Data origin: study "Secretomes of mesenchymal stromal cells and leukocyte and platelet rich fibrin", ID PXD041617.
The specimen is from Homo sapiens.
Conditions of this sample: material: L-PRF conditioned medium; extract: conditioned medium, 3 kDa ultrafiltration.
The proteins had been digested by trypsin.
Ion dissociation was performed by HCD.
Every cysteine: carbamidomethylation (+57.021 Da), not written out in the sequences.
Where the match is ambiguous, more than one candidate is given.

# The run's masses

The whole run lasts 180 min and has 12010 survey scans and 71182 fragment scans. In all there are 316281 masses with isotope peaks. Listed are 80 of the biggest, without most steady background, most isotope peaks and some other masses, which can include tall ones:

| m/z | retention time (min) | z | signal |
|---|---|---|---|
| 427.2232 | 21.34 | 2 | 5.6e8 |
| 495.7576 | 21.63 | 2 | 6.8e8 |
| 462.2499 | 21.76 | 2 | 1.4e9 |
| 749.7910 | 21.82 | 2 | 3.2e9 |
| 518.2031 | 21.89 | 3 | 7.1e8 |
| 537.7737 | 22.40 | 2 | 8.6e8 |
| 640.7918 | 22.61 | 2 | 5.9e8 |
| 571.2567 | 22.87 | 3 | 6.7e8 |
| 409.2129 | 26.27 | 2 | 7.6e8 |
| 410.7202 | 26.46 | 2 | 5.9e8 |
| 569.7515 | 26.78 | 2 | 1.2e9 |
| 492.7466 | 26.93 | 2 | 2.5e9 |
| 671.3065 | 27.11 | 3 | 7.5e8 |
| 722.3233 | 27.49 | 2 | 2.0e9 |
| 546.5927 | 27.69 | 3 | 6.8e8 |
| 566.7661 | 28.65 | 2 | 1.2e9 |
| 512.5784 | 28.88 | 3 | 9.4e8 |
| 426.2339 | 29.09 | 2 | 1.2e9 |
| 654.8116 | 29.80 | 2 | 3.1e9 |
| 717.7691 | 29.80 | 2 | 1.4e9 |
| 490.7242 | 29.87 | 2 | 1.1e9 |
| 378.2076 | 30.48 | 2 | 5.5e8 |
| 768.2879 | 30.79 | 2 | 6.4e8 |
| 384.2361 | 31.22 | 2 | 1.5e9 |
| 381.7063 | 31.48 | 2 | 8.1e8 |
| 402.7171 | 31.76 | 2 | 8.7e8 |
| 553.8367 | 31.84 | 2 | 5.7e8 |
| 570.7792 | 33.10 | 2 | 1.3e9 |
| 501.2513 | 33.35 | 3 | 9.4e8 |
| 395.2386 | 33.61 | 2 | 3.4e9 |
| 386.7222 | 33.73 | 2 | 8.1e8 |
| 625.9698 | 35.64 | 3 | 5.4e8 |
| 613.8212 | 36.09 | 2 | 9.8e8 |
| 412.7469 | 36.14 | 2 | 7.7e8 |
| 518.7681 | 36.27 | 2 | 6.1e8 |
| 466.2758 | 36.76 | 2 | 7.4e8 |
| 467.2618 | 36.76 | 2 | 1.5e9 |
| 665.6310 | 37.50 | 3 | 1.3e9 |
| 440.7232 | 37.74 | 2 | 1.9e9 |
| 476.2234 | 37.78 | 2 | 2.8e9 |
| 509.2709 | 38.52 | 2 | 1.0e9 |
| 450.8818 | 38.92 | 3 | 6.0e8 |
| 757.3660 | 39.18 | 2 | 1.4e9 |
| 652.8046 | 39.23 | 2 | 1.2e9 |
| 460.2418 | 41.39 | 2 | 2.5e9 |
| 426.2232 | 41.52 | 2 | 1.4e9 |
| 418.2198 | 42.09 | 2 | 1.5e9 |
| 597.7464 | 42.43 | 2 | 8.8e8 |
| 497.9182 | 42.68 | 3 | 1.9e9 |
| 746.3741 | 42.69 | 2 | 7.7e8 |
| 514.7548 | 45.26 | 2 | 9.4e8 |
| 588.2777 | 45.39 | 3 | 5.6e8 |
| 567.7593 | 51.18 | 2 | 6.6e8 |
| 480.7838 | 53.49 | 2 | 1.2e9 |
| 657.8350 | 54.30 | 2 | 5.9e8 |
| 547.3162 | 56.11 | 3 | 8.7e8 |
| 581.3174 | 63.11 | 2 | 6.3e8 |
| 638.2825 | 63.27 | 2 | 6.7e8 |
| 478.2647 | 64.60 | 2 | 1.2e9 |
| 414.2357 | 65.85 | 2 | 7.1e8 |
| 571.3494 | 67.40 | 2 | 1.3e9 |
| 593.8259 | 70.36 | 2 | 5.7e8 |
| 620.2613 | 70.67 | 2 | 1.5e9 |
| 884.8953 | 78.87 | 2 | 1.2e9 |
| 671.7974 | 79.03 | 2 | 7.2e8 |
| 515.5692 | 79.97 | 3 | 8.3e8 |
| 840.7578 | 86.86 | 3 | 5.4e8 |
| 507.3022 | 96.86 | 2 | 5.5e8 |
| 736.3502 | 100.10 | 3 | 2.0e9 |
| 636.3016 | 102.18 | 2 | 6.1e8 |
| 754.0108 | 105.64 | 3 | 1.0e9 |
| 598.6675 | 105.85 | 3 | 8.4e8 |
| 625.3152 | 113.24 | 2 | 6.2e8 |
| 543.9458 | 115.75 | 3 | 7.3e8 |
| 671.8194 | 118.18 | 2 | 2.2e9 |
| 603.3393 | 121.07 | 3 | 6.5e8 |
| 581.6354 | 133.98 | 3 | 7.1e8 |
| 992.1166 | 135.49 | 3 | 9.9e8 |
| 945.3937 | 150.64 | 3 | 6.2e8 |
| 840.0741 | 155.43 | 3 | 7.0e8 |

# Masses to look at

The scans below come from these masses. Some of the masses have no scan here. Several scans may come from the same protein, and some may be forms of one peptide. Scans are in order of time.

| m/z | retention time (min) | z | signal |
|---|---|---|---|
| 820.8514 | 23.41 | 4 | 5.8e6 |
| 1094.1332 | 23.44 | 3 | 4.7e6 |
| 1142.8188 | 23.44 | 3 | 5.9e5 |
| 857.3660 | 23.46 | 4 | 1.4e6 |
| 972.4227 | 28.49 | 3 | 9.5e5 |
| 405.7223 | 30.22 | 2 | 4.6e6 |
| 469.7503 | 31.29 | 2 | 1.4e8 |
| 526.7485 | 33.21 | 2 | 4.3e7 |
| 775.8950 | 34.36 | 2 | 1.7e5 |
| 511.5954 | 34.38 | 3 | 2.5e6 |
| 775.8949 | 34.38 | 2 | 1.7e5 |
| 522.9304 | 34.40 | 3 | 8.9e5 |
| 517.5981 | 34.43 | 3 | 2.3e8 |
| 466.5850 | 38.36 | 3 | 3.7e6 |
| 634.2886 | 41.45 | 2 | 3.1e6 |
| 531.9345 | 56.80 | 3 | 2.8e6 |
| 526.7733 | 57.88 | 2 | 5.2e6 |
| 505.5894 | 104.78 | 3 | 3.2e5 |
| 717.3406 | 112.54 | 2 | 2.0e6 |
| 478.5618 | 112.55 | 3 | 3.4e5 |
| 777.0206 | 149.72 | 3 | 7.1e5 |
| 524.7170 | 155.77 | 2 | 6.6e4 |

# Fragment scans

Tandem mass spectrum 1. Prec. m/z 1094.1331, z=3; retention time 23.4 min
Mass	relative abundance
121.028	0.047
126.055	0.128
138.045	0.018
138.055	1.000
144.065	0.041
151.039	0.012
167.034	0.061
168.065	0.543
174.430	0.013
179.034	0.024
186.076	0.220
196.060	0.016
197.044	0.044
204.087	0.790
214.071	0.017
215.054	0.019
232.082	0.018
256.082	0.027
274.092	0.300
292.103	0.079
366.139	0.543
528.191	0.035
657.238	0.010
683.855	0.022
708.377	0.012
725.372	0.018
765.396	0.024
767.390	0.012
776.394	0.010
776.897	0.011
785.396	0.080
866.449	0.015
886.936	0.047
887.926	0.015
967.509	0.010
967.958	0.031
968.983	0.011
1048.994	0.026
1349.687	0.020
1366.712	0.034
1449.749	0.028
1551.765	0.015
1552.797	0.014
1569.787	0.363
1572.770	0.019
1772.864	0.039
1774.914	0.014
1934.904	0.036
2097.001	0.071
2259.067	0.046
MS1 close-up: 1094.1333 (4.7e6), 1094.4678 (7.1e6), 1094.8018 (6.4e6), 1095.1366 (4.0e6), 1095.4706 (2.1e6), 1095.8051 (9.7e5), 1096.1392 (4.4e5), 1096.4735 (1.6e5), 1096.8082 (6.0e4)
Marked peaks: 708.377 y6; 765.396 y7; 866.449 y8; 967.509 y9; 138.055 HexNAc fragment oxonium; 144.065 HexNAc fragment oxonium; 168.065 HexNAc-2H2O oxonium; 186.076 HexNAc-H2O oxonium; 204.087 HexNAc oxonium; 274.092 NeuAc-H2O oxonium; 292.103 NeuAc oxonium; 366.139 HexHexNAc oxonium; 528.191 Hex2HexNAc oxonium; 657.238 HexHexNAcNeuAc oxonium; 683.855 Y0²⁺; 785.396 Y1²⁺; 886.936 Y2²⁺; 967.958 Y3²⁺; 1048.994 Y4²⁺; 1366.712 Y0; 1569.787 Y1; 1772.864 Y2; 1934.904 Y3; 2097.001 Y4; 2259.067 Y5
Peptide matches:
1. VVN[Glycan:HexNAc4Hex5NeuAc1]STTGPGEHLR [strong]
From: Thrombospondin-1 (THBS1, P07996)

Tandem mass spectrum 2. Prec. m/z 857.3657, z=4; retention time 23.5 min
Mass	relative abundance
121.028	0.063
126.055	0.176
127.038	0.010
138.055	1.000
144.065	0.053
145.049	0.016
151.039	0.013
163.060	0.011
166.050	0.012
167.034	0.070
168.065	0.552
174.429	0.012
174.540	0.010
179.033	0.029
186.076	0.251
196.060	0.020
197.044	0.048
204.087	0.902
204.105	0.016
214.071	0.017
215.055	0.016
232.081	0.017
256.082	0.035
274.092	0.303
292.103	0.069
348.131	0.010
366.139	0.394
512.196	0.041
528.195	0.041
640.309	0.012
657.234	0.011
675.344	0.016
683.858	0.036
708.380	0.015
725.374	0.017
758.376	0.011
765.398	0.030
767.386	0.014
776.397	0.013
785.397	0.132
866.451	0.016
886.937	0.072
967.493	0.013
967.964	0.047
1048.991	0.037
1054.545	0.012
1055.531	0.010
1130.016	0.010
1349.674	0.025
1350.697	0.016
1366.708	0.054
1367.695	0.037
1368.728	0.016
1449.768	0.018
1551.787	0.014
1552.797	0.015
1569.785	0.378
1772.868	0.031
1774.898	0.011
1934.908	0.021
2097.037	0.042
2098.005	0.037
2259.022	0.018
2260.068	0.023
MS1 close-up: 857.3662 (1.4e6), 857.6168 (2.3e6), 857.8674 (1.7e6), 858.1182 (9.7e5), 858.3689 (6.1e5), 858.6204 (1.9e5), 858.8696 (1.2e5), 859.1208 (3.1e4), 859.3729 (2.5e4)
Marked peaks: 708.380 y6; 765.398 y7; 866.451 y8; 967.493 y9; 1054.545 y10; 138.055 HexNAc fragment oxonium; 144.065 HexNAc fragment oxonium; 168.065 HexNAc-2H2O oxonium; 186.076 HexNAc-H2O oxonium; 204.087 HexNAc oxonium; 274.092 NeuAc-H2O oxonium; 292.103 NeuAc oxonium; 366.139 HexHexNAc oxonium; 512.196 HexHexNAcFuc oxonium; 528.195 Hex2HexNAc oxonium; 640.309 Y2+Fuc³⁺; 657.234 HexHexNAcNeuAc oxonium; 683.858 Y0²⁺; 785.397 Y1²⁺; 886.937 Y2²⁺; 967.964 Y3²⁺; 1048.991 Y4²⁺; 1130.016 Y5²⁺; 1366.708 Y0; 1569.785 Y1; 1772.868 Y2; 1934.908 Y3; 2259.022 Y5
Peptide matches:
1. VVN[Glycan:HexNAc4Hex5Fuc1NeuAc1]STTGPGEHLR [strong]
From: Thrombospondin-1 (THBS1, P07996)

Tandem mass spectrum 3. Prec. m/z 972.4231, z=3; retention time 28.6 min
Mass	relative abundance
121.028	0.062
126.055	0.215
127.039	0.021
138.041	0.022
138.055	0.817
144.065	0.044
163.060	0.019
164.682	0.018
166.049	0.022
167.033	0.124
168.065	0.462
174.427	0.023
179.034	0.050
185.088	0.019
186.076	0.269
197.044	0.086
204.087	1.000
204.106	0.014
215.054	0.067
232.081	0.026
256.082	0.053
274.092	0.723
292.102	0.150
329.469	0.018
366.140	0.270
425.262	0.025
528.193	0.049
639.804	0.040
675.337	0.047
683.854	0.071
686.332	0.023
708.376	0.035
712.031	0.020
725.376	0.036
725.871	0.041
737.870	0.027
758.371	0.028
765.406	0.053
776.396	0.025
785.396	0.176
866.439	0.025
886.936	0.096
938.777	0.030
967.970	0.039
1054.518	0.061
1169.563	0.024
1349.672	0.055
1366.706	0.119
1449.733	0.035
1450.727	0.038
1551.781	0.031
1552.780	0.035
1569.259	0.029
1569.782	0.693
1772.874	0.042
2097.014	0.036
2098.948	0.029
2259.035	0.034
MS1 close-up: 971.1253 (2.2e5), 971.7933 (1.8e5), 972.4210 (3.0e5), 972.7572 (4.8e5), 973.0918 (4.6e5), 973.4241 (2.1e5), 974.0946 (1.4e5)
Marked peaks: 425.262 y3; 708.376 y6; 765.406 y7; 866.439 y8; 1054.518 y10; 138.055 HexNAc fragment oxonium; 144.065 HexNAc fragment oxonium; 168.065 HexNAc-2H2O oxonium; 186.076 HexNAc-H2O oxonium; 204.087 HexNAc oxonium; 274.092 NeuAc-H2O oxonium; 292.102 NeuAc oxonium; 366.140 HexHexNAc oxonium; 528.193 Hex2HexNAc oxonium; 683.854 Y0²⁺; 785.396 Y1²⁺; 886.936 Y2²⁺; 967.970 Y3²⁺; 1366.706 Y0; 1569.782 Y1; 1772.874 Y2; 2097.014 Y4; 2259.035 Y5
Peptide matches:
1. VVN[Glycan:HexNAc3Hex4NeuAc1]STTGPGEHLR [strong]
From: Thrombospondin-1 (THBS1, P07996)

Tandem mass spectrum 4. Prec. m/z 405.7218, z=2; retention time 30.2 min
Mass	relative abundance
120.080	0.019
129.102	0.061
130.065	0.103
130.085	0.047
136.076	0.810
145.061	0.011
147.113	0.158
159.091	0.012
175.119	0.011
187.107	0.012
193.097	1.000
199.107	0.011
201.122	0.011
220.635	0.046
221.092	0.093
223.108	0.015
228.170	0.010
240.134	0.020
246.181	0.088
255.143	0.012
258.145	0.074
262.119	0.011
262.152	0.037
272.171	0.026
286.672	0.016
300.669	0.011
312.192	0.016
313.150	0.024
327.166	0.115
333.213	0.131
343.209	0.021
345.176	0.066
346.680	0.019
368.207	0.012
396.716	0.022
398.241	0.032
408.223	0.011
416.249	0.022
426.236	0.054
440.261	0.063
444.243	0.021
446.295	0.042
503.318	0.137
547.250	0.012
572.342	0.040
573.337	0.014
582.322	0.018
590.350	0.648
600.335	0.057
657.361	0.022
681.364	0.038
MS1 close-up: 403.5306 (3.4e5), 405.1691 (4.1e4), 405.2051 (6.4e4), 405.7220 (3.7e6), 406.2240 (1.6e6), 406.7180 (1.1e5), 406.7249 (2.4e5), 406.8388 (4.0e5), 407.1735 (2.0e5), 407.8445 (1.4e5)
Marked peaks: 147.113 y1; 246.181 y2; 333.213 y3; 446.295 y4; 503.318 y5; 590.350 y6; 221.092 b2; 129.102 y1-H2O; 130.085 y1-NH3; 228.170 y2-H2O; 572.342 y6-H2O; 286.672 y6-H2O²⁺; 368.207 y7-H2O²⁺; 547.250 b6-H2O; 193.097 a2; 396.716 p-H2O²⁺; 145.061 internal SG; 187.107 internal SV; 201.122 internal LS; 240.134 internal SGL-H2O; 258.145 internal SGL; 345.176 internal SGLS; 136.076 imm(Y)
Peptide matches:
1. GYSGLSVK [very strong]
From: Thrombospondin-1 (THBS1, P07996)

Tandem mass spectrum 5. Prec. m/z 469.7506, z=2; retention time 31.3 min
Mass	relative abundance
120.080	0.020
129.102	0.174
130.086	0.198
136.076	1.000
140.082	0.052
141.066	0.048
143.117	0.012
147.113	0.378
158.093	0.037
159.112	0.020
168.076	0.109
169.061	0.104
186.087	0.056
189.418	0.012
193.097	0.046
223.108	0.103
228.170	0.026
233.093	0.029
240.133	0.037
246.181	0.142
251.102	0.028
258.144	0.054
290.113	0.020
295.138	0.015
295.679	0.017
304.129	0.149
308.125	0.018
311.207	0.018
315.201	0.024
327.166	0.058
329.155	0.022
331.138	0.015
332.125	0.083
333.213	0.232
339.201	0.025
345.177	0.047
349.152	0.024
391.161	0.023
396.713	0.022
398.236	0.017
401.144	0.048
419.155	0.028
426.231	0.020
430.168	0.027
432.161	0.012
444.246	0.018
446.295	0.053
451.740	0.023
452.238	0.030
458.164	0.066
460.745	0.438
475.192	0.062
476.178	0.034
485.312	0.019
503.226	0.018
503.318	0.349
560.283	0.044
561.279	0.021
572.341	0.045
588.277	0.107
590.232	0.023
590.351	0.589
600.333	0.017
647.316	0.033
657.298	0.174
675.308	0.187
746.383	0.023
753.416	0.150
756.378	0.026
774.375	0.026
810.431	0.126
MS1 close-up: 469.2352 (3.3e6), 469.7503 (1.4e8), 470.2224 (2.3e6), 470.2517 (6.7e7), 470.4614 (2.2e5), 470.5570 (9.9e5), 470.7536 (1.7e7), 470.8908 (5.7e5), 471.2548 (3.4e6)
Relative to scan 4, the neutral mass is about 128.06 Da heavier. Shared peaks include that scan's y1, y2, y3, y4, y5 and y6. Moved by the same mass: scan 4's b2 to 349.152 (b3 here).
Marked peaks: 147.113 y1; 246.181 y2; 333.213 y3; 446.295 y4; 503.318 y5; 590.351 y6; 295.679 y6²⁺; 753.416 y7; 810.431 y8; 186.087 b2; 349.152 b3; 129.102 y1-H2O; 130.086 y1-NH3; 228.170 y2-H2O; 315.201 y3-H2O; 485.312 y5-H2O; 572.341 y6-H2O; 396.713 y8-H2O²⁺; 168.076 b2-H2O; 169.061 b2-NH3; 331.138 b3-H2O; 332.125 b3-NH3; 419.155 b4-NH3; 475.192 b5-H2O; 476.178 b5-NH3; 588.277 b6-H2O; 675.308 b7-H2O; 774.375 b8-H2O; 158.093 a2; 460.745 p-H2O²⁺; 223.108 internal YS-CO; 233.093 internal YS-H2O; 240.133 internal SGL-H2O; 251.102 internal YS; 258.144 internal SGL; 290.113 internal GYS-H2O; 308.125 internal GYS; 345.177 internal SGLS; 136.076 imm(Y)
Peptide matches:
1. QGYSGLSVK [very strong]
From: Thrombospondin-1 (THBS1, P07996)

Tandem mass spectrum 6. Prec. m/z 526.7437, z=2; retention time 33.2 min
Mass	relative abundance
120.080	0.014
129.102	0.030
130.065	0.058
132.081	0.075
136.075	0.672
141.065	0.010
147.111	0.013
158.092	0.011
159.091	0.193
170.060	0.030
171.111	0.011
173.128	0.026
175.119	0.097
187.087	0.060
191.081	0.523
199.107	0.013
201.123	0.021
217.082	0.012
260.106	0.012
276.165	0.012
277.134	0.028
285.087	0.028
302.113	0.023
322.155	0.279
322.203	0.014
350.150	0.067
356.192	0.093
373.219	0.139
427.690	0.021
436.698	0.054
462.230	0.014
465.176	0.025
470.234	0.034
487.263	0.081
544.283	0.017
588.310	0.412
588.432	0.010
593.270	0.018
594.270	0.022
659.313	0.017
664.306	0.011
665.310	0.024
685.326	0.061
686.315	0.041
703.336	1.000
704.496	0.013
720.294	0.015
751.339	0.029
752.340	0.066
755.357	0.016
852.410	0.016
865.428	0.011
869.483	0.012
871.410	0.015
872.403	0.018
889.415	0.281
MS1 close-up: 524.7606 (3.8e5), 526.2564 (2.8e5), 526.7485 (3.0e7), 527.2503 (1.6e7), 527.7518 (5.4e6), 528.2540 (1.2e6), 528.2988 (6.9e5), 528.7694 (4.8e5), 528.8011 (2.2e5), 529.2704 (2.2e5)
Marked peaks: 175.119 y1; 276.165 y2; 373.219 y3; 487.263 y4; 588.310 y5; 703.336 y6; 889.415 y7; 350.150 b2; 465.176 b3; 158.092 y1-NH3; 356.192 y3-NH3; 470.234 y4-NH3; 685.326 y6-H2O; 686.315 y6-NH3; 871.410 y7-H2O; 436.698 y7-NH3²⁺; 322.155 a2; 171.111 internal PT-CO; 199.107 internal PT; 217.082 internal DT; 302.113 internal WD; 136.075 imm(Y); 159.091 imm(W)
Peptide matches:
1. YWDTNPTR [very strong]
From: Thrombospondin-1 (THBS1, P07996)

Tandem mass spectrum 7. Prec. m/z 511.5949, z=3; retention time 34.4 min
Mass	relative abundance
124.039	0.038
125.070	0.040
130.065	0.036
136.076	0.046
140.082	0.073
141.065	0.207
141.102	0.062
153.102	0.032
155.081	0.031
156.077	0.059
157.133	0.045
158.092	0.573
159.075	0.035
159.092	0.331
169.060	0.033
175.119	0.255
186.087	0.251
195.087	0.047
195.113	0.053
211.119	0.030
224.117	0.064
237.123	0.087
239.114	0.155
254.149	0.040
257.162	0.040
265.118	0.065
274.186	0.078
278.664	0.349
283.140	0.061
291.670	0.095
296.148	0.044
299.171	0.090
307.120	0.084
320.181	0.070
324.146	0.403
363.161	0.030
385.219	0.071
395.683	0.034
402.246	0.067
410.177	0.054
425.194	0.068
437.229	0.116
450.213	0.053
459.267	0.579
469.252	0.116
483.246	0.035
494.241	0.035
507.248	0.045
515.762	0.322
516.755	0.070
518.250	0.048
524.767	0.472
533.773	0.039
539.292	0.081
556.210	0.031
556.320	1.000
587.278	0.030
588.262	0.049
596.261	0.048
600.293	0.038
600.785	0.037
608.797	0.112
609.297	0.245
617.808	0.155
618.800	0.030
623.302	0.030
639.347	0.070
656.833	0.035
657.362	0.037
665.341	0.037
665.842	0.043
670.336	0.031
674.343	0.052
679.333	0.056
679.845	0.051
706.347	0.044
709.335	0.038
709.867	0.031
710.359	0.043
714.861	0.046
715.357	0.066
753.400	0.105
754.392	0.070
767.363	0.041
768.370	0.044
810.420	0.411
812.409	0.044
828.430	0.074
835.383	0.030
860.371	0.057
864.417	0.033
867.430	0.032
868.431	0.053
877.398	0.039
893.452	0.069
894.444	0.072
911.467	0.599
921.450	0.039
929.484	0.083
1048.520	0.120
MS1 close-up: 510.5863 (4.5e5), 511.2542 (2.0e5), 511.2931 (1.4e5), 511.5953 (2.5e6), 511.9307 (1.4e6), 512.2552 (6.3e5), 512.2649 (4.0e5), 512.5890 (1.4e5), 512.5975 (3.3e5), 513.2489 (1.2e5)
Marked peaks: no ion series assigned
Peptide matches: no confident match

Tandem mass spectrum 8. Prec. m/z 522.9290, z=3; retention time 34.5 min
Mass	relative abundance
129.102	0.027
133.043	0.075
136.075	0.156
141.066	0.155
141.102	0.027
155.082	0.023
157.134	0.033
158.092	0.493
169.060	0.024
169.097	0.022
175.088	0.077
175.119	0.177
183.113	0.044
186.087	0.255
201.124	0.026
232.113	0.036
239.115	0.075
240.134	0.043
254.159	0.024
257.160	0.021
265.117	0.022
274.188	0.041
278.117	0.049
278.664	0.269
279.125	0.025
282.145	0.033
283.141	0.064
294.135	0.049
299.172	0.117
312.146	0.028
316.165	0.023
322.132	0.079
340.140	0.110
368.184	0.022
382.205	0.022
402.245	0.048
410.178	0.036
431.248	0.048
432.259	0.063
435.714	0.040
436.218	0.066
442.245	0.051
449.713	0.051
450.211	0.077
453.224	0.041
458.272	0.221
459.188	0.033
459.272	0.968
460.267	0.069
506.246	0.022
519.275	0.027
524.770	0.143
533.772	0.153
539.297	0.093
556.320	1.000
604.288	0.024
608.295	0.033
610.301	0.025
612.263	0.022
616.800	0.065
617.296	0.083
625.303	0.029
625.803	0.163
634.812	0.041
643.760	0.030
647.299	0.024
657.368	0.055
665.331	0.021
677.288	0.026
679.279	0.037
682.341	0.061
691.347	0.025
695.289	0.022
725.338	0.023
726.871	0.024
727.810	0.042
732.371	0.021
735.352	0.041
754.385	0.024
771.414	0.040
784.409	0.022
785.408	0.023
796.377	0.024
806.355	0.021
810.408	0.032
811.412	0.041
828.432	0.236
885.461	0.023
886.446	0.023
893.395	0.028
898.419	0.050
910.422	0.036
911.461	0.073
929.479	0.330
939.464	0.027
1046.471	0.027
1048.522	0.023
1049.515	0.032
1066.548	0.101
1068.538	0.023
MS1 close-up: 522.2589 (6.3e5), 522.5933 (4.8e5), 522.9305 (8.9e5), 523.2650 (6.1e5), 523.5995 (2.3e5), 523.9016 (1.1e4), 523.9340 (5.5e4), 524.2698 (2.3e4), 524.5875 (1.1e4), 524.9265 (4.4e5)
Marked peaks: 175.119 y1; 274.188 y2; 402.245 y3; 459.272 y4; 556.320 y5; 278.664 y5²⁺; 657.368 y6; 771.414 y7; 828.432 y8; 929.479 y9; 1066.548 y10; 533.772 y10²⁺; 634.812 y11²⁺; 691.347 y12²⁺; 726.871 y13²⁺; 186.087 b2; 299.172 b3; 796.377 b7; 910.422 b8; 647.299 b12²⁺; 257.160 y2-NH3; 442.245 y4-NH3; 539.297 y5-NH3; 754.385 y7-NH3; 811.412 y8-NH3; 911.461 y9-H2O; 1048.522 y10-H2O; 1049.515 y10-NH3; 524.770 y10-H2O²⁺; 625.803 y11-H2O²⁺; 682.341 y12-H2O²⁺; 169.060 b2-NH3; 282.145 b3-NH3; 893.395 b8-NH3; 158.092 a2; 155.082 internal PG; 239.115 internal HT; 283.141 internal PGQ; 312.146 internal W[Oxidation]H-CO; 316.165 internal LW[Oxidation]; 340.140 internal W[Oxidation]H; 382.205 internal PGQV; 410.178 internal HTGN; 453.224 internal LW[Oxidation]H
Peptide matches:
1. NALW[Oxidation]HTGNTPGQVR [strong]
From: Thrombospondin-1 (THBS1, P07996) (or a close relative)

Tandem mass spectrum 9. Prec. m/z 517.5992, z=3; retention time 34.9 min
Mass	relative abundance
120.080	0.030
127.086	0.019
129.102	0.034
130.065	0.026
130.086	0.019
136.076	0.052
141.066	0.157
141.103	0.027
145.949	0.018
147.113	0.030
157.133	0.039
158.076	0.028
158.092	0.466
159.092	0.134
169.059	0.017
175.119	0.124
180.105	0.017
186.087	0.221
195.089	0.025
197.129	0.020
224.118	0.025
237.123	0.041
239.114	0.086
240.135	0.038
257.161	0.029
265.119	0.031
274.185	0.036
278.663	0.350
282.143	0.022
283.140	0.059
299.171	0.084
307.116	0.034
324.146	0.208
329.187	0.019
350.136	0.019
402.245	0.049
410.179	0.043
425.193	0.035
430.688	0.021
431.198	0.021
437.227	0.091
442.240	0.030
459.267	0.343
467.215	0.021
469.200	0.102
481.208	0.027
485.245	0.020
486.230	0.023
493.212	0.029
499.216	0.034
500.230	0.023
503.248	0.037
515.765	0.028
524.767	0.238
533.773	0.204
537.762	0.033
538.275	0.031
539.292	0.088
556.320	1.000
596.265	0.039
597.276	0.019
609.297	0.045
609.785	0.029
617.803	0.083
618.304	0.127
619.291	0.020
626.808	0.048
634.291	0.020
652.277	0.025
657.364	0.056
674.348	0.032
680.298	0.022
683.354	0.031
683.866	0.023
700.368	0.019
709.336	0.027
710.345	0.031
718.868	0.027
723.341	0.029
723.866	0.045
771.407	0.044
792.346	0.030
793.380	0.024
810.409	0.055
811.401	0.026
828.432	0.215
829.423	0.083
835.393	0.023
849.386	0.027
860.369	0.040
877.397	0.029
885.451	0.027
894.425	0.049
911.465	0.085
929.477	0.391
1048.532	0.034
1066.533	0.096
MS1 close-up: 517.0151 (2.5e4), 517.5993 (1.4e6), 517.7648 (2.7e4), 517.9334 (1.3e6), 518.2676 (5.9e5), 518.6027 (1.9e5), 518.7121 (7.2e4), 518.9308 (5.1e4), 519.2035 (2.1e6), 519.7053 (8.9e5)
Relative to scan 8, the neutral mass is about 15.99 Da lighter. Recurring here: scan 8's y5, y5²⁺, y6, y7, y8, y9, y10 and y10²⁺. Shifted by that mass, divided by the ion's charge: scan 8's b8 to 894.425, y11²⁺ to 626.808, y12²⁺ to 683.354, y13²⁺ to 718.868.
Marked peaks: 175.119 y1; 274.185 y2; 402.245 y3; 459.267 y4; 556.320 y5; 278.663 y5²⁺; 657.364 y6; 329.187 y6²⁺; 771.407 y7; 828.432 y8; 929.477 y9; 1066.533 y10; 533.773 y10²⁺; 626.808 y11²⁺; 683.354 y12²⁺; 718.868 y13²⁺; 186.087 b2; 299.171 b3; 485.245 b4; 894.425 b8; 257.161 y2-NH3; 442.240 y4-NH3; 539.292 y5-NH3; 810.409 y8-H2O; 811.401 y8-NH3; 911.465 y9-H2O; 1048.532 y10-H2O; 524.767 y10-H2O²⁺; 617.803 y11-H2O²⁺; 618.304 y11-NH3²⁺; 674.348 y12-H2O²⁺; 169.059 b2-NH3; 282.143 b3-NH3; 877.397 b8-NH3; 537.762 b10-H2O²⁺; 158.092 a2; 239.114 internal HT; 283.140 internal PGQ; 324.146 internal WH; 410.179 internal HTGN; 425.193 internal WHT; 437.227 internal LWH; 538.275 internal LWHT; 159.092 imm(W)
Peptide matches:
1. NALWHTGNTPGQVR [very strong]
From: Thrombospondin-1 (THBS1, P07996) (or a close relative)

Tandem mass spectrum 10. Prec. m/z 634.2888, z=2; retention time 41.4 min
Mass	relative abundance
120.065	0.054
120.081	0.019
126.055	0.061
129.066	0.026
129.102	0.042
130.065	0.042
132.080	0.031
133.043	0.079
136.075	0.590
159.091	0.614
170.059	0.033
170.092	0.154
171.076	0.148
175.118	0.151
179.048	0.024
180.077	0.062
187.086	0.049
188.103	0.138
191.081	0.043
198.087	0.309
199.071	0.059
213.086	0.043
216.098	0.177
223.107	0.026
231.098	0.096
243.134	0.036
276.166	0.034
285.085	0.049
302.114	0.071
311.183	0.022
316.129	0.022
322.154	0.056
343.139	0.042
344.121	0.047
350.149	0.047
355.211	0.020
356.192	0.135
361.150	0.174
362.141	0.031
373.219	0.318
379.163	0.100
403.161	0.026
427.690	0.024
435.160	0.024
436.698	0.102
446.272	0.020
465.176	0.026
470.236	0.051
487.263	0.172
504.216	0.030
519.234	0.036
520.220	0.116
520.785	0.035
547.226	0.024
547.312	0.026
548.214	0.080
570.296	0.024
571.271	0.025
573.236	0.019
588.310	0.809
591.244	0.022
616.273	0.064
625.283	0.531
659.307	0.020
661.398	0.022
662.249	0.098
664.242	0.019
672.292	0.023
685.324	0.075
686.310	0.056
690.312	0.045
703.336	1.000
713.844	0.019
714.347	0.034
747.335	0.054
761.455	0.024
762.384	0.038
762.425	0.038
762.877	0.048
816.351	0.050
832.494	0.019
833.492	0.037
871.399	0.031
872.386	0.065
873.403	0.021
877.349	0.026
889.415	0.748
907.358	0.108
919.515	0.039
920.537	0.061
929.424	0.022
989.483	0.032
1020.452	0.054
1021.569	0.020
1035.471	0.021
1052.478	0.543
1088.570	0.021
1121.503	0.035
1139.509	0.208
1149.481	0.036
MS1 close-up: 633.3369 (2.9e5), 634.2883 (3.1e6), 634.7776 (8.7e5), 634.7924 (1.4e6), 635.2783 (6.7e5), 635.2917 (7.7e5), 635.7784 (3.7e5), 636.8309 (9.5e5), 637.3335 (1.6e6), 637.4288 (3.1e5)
Against scan 6, this peptide measures about 215.09 Da heavier. Shared peaks include scan 6's y1, y2, y3, y4, y5, y6 and y7.
Marked peaks: 175.118 y1; 276.166 y2; 373.219 y3; 487.263 y4; 588.310 y5; 703.336 y6; 889.415 y7; 1052.478 y8; 1139.509 y9; 216.098 b2; 379.163 b3; 355.211 y3-H2O; 356.192 y3-NH3; 470.236 y4-NH3; 570.296 y5-H2O; 685.324 y6-H2O; 686.310 y6-NH3; 871.399 y7-H2O; 872.386 y7-NH3; 436.698 y7-NH3²⁺; 1121.503 y9-H2O; 198.087 b2-H2O; 199.071 b2-NH3; 361.150 b3-H2O; 547.226 b4-H2O; 548.214 b4-NH3; 877.349 b7-H2O; 188.103 a2; 625.283 p-H2O²⁺; 302.114 internal WD; 322.154 internal YW-CO; 350.149 internal YW; 403.161 internal WDT; 465.176 internal YWD; 136.075 imm(Y); 159.091 imm(W)
Peptide matches:
1. QSYWDTNPTR [very strong]
From: Thrombospondin-1 (THBS1, P07996)

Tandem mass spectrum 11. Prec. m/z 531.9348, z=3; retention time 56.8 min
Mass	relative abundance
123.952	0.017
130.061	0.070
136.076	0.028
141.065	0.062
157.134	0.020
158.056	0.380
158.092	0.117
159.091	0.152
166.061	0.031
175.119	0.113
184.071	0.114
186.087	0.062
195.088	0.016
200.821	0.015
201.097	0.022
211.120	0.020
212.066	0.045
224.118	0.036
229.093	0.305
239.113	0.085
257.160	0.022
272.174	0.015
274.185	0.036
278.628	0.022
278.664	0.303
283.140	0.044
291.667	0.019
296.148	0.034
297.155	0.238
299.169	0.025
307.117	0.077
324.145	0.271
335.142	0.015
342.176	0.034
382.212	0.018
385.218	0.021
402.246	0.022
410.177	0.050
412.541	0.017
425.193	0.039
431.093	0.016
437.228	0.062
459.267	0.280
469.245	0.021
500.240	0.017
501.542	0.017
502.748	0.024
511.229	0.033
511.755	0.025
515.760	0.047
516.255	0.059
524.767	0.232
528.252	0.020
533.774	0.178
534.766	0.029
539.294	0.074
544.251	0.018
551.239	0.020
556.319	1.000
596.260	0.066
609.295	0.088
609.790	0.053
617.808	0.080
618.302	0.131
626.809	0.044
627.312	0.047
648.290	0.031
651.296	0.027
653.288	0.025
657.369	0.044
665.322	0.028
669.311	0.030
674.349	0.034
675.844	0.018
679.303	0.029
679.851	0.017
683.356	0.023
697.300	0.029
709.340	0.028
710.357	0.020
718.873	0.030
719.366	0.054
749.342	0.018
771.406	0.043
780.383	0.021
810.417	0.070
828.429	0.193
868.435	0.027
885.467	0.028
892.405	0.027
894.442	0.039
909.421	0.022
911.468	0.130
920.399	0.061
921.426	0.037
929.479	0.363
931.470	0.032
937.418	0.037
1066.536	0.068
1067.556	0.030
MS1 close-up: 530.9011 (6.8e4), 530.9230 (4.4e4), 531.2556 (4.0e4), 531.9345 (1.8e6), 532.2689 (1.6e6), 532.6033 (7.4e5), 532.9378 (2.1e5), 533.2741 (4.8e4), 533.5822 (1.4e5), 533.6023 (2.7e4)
Relative to scan 9, the neutral mass is about 43.01 Da heavier. The peaks in common include scan 9's y7, y8, y9, y10, y10²⁺, y11²⁺, y12²⁺ and y13²⁺. Shifted by that mass: scan 9's b2 to 229.093, b3 to 342.176, b4 to 528.252, b8 to 937.418.
Marked peaks: 175.119 y1; 274.185 y2; 402.246 y3; 459.267 y4; 556.319 y5; 278.664 y5²⁺; 657.369 y6; 771.406 y7; 828.429 y8; 929.479 y9; 1066.536 y10; 533.774 y10²⁺; 626.809 y11²⁺; 683.356 y12²⁺; 718.873 y13²⁺; 158.056 b1; 229.093 b2; 342.176 b3; 528.252 b4; 665.322 b5; 937.418 b8; 158.092 y1-NH3; 257.160 y2-NH3; 385.218 y3-NH3; 539.294 y5-NH3; 810.417 y8-H2O; 911.468 y9-H2O; 524.767 y10-H2O²⁺; 617.808 y11-H2O²⁺; 618.302 y11-NH3²⁺; 674.349 y12-H2O²⁺; 710.357 y13-NH3²⁺; 212.066 b2-NH3; 511.229 b4-NH3; 648.290 b5-NH3; 749.342 b6-NH3; 920.399 b8-NH3; 130.061 a1; 201.097 a2; 186.087 internal GQ; 211.120 internal HT-CO; 239.113 internal HT; 283.140 internal PGQ; 296.148 internal WH-CO; 324.145 internal WH; 410.177 internal HTGN; 425.193 internal WHT; 437.228 internal LWH; 159.091 imm(W); 627.312 y11²⁺ isotope
Peptide matches:
1. [Carbamyl]-NALWHTGNTPGQVR [strong]
From: Thrombospondin-1 (THBS1, P07996) (or a close relative)

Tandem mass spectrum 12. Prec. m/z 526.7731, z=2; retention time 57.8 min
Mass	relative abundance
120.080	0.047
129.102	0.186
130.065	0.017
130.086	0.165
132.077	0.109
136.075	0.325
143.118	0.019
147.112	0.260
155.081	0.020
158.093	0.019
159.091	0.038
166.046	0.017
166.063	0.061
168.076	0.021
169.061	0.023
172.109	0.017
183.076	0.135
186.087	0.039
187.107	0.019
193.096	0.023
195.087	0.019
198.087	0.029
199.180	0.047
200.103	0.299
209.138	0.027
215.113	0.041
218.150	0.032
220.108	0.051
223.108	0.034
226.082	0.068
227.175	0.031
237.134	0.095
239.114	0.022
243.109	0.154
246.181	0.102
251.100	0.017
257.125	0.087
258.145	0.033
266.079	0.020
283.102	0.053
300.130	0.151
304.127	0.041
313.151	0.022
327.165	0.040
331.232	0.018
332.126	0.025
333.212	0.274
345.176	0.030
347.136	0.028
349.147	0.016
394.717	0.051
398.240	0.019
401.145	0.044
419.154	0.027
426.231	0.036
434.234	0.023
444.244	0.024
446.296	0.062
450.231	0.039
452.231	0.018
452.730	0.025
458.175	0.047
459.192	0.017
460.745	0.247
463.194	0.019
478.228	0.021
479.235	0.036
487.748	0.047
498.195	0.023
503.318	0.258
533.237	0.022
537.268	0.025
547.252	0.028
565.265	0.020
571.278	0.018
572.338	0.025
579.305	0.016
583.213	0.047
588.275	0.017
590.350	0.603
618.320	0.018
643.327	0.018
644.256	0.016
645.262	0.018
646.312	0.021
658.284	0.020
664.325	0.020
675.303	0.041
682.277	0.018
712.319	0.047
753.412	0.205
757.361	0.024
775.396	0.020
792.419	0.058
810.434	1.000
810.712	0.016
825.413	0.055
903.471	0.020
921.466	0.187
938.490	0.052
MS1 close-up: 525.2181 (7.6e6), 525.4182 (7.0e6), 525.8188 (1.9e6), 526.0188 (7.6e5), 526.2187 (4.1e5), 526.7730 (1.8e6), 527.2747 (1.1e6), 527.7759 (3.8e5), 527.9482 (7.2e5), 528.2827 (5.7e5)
Compared with scan 5, the neutral mass is about 114.04 Da heavier. Recurring here: that scan's y1, y2, y3, y4, y5, y6, y7 and y8. Moved by the same mass: scan 5's b2 to 300.130 (b3 here), b3 to 463.194 (b4 here).
Marked peaks: 147.112 y1; 246.181 y2; 333.212 y3; 446.296 y4; 503.318 y5; 590.350 y6; 753.412 y7; 810.434 y8; 938.490 y9; 243.109 b2; 300.130 b3; 463.194 b4; 129.102 y1-H2O; 130.086 y1-NH3; 572.338 y6-H2O; 792.419 y8-H2O; 921.466 y9-NH3; 460.745 y9-H2O²⁺; 226.082 b2-NH3; 283.102 b3-NH3; 215.113 a2; 158.093 internal QG-CO; 186.087 internal QG; 187.107 internal SV; 223.108 internal YS-CO; 251.100 internal YS; 258.145 internal SGL; 345.176 internal SGLS; 136.075 imm(Y)
Peptide matches:
1. [Carbamyl]-AQGYSGLSVK [moderate]
From: Thrombospondin-1 (THBS1, P07996), if the peptide is right

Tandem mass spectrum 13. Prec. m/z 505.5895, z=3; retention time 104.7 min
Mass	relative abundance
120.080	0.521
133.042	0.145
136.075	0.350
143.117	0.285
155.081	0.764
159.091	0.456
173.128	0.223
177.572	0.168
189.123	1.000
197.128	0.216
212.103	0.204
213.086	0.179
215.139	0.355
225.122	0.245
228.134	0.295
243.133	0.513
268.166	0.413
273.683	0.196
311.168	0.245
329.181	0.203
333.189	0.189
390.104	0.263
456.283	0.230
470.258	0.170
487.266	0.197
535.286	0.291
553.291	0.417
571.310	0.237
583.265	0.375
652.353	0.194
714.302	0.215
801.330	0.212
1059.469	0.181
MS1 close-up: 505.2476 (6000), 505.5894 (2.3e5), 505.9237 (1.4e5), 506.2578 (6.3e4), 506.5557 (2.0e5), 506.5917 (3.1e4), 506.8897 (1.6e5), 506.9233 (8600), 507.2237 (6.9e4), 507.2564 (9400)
Marked peaks: 189.123 y2; 456.283 y5; 243.133 b2; 470.258 b4; 571.310 b5; 1059.469 b9; 225.122 b2-H2O; 553.291 b5-H2O; 215.139 a2; 268.166 internal PGL; 329.181 internal VQT; 390.104 internal NCD; 133.042 imm(C(cam))
Peptide matches:
1. ELVQTVNCDPGLAV [moderate]
From: Thrombospondin-1 (THBS1, P07996), if the peptide is right

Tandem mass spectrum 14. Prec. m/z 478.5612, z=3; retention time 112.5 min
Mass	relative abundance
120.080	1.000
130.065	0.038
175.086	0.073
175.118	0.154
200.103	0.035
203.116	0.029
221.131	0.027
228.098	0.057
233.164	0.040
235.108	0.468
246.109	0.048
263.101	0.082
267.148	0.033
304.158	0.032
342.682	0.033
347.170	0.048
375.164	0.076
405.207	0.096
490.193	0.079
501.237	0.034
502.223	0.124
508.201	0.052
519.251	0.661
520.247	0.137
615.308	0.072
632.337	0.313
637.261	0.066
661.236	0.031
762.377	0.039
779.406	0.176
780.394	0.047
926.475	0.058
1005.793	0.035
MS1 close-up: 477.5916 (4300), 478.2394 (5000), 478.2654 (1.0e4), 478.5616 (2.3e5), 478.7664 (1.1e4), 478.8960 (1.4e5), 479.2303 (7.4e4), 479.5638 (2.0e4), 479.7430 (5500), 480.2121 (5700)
Marked peaks: 175.118 y1; 304.158 y2; 405.207 y3; 519.251 y4; 632.337 y5; 779.406 y6; 926.475 y7; 263.101 b2; 508.201 b5; 501.237 y4-H2O; 502.223 y4-NH3; 615.308 y5-NH3; 762.377 y6-NH3; 490.193 b5-H2O; 637.261 b6-H2O; 235.108 a2; 228.098 internal SGT-H2O; 246.109 internal SGT; 120.080 imm(F)
Peptide matches:
1. DFSGTFFINTER [very strong]
From: Thrombospondin-1 (THBS1, P07996)

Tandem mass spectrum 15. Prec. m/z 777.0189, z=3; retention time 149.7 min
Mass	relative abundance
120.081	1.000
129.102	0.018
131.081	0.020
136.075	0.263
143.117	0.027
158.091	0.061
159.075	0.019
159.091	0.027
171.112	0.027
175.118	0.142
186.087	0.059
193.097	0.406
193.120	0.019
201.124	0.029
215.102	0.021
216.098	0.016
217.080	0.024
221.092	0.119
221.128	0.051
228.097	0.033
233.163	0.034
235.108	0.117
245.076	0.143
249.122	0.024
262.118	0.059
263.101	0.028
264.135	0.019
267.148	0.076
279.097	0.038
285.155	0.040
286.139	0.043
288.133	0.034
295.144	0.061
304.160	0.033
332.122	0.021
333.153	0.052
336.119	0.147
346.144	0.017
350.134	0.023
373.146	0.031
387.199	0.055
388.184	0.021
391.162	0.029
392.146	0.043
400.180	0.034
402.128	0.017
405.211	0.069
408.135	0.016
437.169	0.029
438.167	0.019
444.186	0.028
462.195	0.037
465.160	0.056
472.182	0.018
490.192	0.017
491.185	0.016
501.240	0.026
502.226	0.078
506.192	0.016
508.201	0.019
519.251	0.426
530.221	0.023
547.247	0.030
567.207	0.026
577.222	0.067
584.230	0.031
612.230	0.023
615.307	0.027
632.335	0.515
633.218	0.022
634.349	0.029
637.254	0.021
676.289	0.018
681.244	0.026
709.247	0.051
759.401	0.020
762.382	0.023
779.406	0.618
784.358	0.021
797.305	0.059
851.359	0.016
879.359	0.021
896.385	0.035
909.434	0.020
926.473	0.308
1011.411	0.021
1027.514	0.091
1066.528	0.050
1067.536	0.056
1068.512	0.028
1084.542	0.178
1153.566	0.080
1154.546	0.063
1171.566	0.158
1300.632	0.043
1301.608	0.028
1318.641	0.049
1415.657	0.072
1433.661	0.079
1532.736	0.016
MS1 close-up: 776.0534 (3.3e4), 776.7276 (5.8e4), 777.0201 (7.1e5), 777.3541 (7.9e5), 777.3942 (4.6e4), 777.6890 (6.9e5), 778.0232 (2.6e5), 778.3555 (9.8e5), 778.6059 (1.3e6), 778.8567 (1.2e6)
Compared with scan 14, this peptide measures about 895.37 Da heavier. Shared peaks include scan 14's y1, y2, y3, y4, y5, y6 and y7.
Marked peaks: 175.118 y1; 304.160 y2; 405.211 y3; 519.251 y4; 632.335 y5; 779.406 y6; 926.473 y7; 1027.514 y8; 1084.542 y9; 1171.566 y10; 1318.641 y11; 1433.661 y12; 1532.736 y13; 221.092 b2; 336.119 b3; 465.160 b4; 612.230 b5; 797.305 b7; 896.385 b8; 1011.411 b9; 158.091 y1-NH3; 387.199 y3-H2O; 388.184 y3-NH3; 501.240 y4-H2O; 502.226 y4-NH3; 615.307 y5-NH3; 762.382 y6-NH3; 909.434 y7-NH3; 1066.528 y9-H2O; 1153.566 y10-H2O; 1154.546 y10-NH3; 1300.632 y11-H2O; 1301.608 y11-NH3; 1415.657 y12-H2O; 709.247 b6-NH3; 879.359 b8-NH3; 193.097 a2; 437.169 a4; 131.081 internal GT-CO; 143.117 internal AV-CO; 159.075 internal GT; 171.112 internal AV; 186.087 internal NA; 215.102 internal VD; 216.098 internal NT; 217.080 internal DE-CO; 221.128 internal TF-CO; 235.108 internal FS; 245.076 internal DE; 249.122 internal TF; 262.118 internal FN; 263.101 internal DF; 267.148 internal FF-CO; 279.097 internal YD; 285.155 internal NAV; 286.139 internal AVD; 295.144 internal FF; 332.122 internal DFS-H2O; 333.153 internal FNA; 350.134 internal DFS; 391.162 internal EFN; 392.146 internal DEF; 400.180 internal NAVD; 462.195 internal EFNA; 120.081 imm(F); 136.075 imm(Y); 1067.536 y9-H2O isotope
Peptide matches:
1. GYDEFNAVDFSGTFFINTER [very strong]
From: Thrombospondin-1 (THBS1, P07996)

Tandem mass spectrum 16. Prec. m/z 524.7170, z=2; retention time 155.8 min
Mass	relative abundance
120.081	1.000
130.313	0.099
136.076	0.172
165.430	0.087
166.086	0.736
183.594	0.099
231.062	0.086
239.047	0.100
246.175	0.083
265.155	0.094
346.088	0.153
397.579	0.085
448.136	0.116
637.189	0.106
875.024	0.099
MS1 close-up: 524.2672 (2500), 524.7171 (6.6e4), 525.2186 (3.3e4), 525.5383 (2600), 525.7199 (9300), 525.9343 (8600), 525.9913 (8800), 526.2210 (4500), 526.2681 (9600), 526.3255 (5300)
Marked peaks: 166.086 y1; 265.155 y2; 231.062 b2; 346.088 b3; 120.081 imm(F); 136.076 imm(Y)
Peptide matches:
1. DDDYAGFVF [very strong]
From: Thrombospondin-1 (THBS1, P07996) (or a close relative)

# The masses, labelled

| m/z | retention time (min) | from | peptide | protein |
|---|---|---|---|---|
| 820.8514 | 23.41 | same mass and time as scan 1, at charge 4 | VVN[Glycan:HexNAc4Hex5NeuAc1]STTGPGEHLR | THBS1 |
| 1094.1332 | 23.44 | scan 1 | VVN[Glycan:HexNAc4Hex5NeuAc1]STTGPGEHLR | THBS1 |
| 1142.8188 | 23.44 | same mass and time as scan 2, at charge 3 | VVN[Glycan:HexNAc4Hex5Fuc1NeuAc1]STTGPGEHLR | THBS1 |
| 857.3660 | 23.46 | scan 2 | VVN[Glycan:HexNAc4Hex5Fuc1NeuAc1]STTGPGEHLR | THBS1 |
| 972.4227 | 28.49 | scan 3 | VVN[Glycan:HexNAc3Hex4NeuAc1]STTGPGEHLR | THBS1 |
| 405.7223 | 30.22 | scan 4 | GYSGLSVK | THBS1 |
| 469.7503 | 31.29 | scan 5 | QGYSGLSVK | THBS1 |
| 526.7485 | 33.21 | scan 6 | YWDTNPTR | THBS1 |
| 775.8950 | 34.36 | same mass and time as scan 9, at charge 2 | NALWHTGNTPGQVR | THBS1 (or a close relative) |
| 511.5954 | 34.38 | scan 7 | unassigned | - |
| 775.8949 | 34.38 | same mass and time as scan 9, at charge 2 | NALWHTGNTPGQVR | THBS1 (or a close relative) |
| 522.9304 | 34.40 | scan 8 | NALW[Oxidation]HTGNTPGQVR | THBS1 (or a close relative) |
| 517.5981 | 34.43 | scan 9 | NALWHTGNTPGQVR | THBS1 (or a close relative) |
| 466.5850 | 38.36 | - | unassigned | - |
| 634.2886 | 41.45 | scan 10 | QSYWDTNPTR | THBS1 |
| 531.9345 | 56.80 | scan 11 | [Carbamyl]-NALWHTGNTPGQVR | THBS1 (or a close relative) |
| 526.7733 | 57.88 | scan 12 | [Carbamyl]-AQGYSGLSVK (uncertain) | THBS1, if the peptide is right |
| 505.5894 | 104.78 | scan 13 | ELVQTVNCDPGLAV (uncertain) | THBS1, if the peptide is right |
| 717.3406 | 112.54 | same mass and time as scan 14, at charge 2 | DFSGTFFINTER | THBS1 |
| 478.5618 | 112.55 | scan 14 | DFSGTFFINTER | THBS1 |
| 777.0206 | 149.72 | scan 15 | GYDEFNAVDFSGTFFINTER | THBS1 |
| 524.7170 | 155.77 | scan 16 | DDDYAGFVF | THBS1 (or a close relative) |

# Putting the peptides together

- Scans 1, 2, 3, 4, 5, 6, 8, 9, 10, 11, 14, 15 and 16: 9 peptides of Thrombospondin-1 (THBS1, P07996). These scans cover residues 999-1027, 1045-1054 and 1056-1091 of its 1170 residues. 2 of the peptides could also come from a close relative. Scans 12 and 13 may belong here too.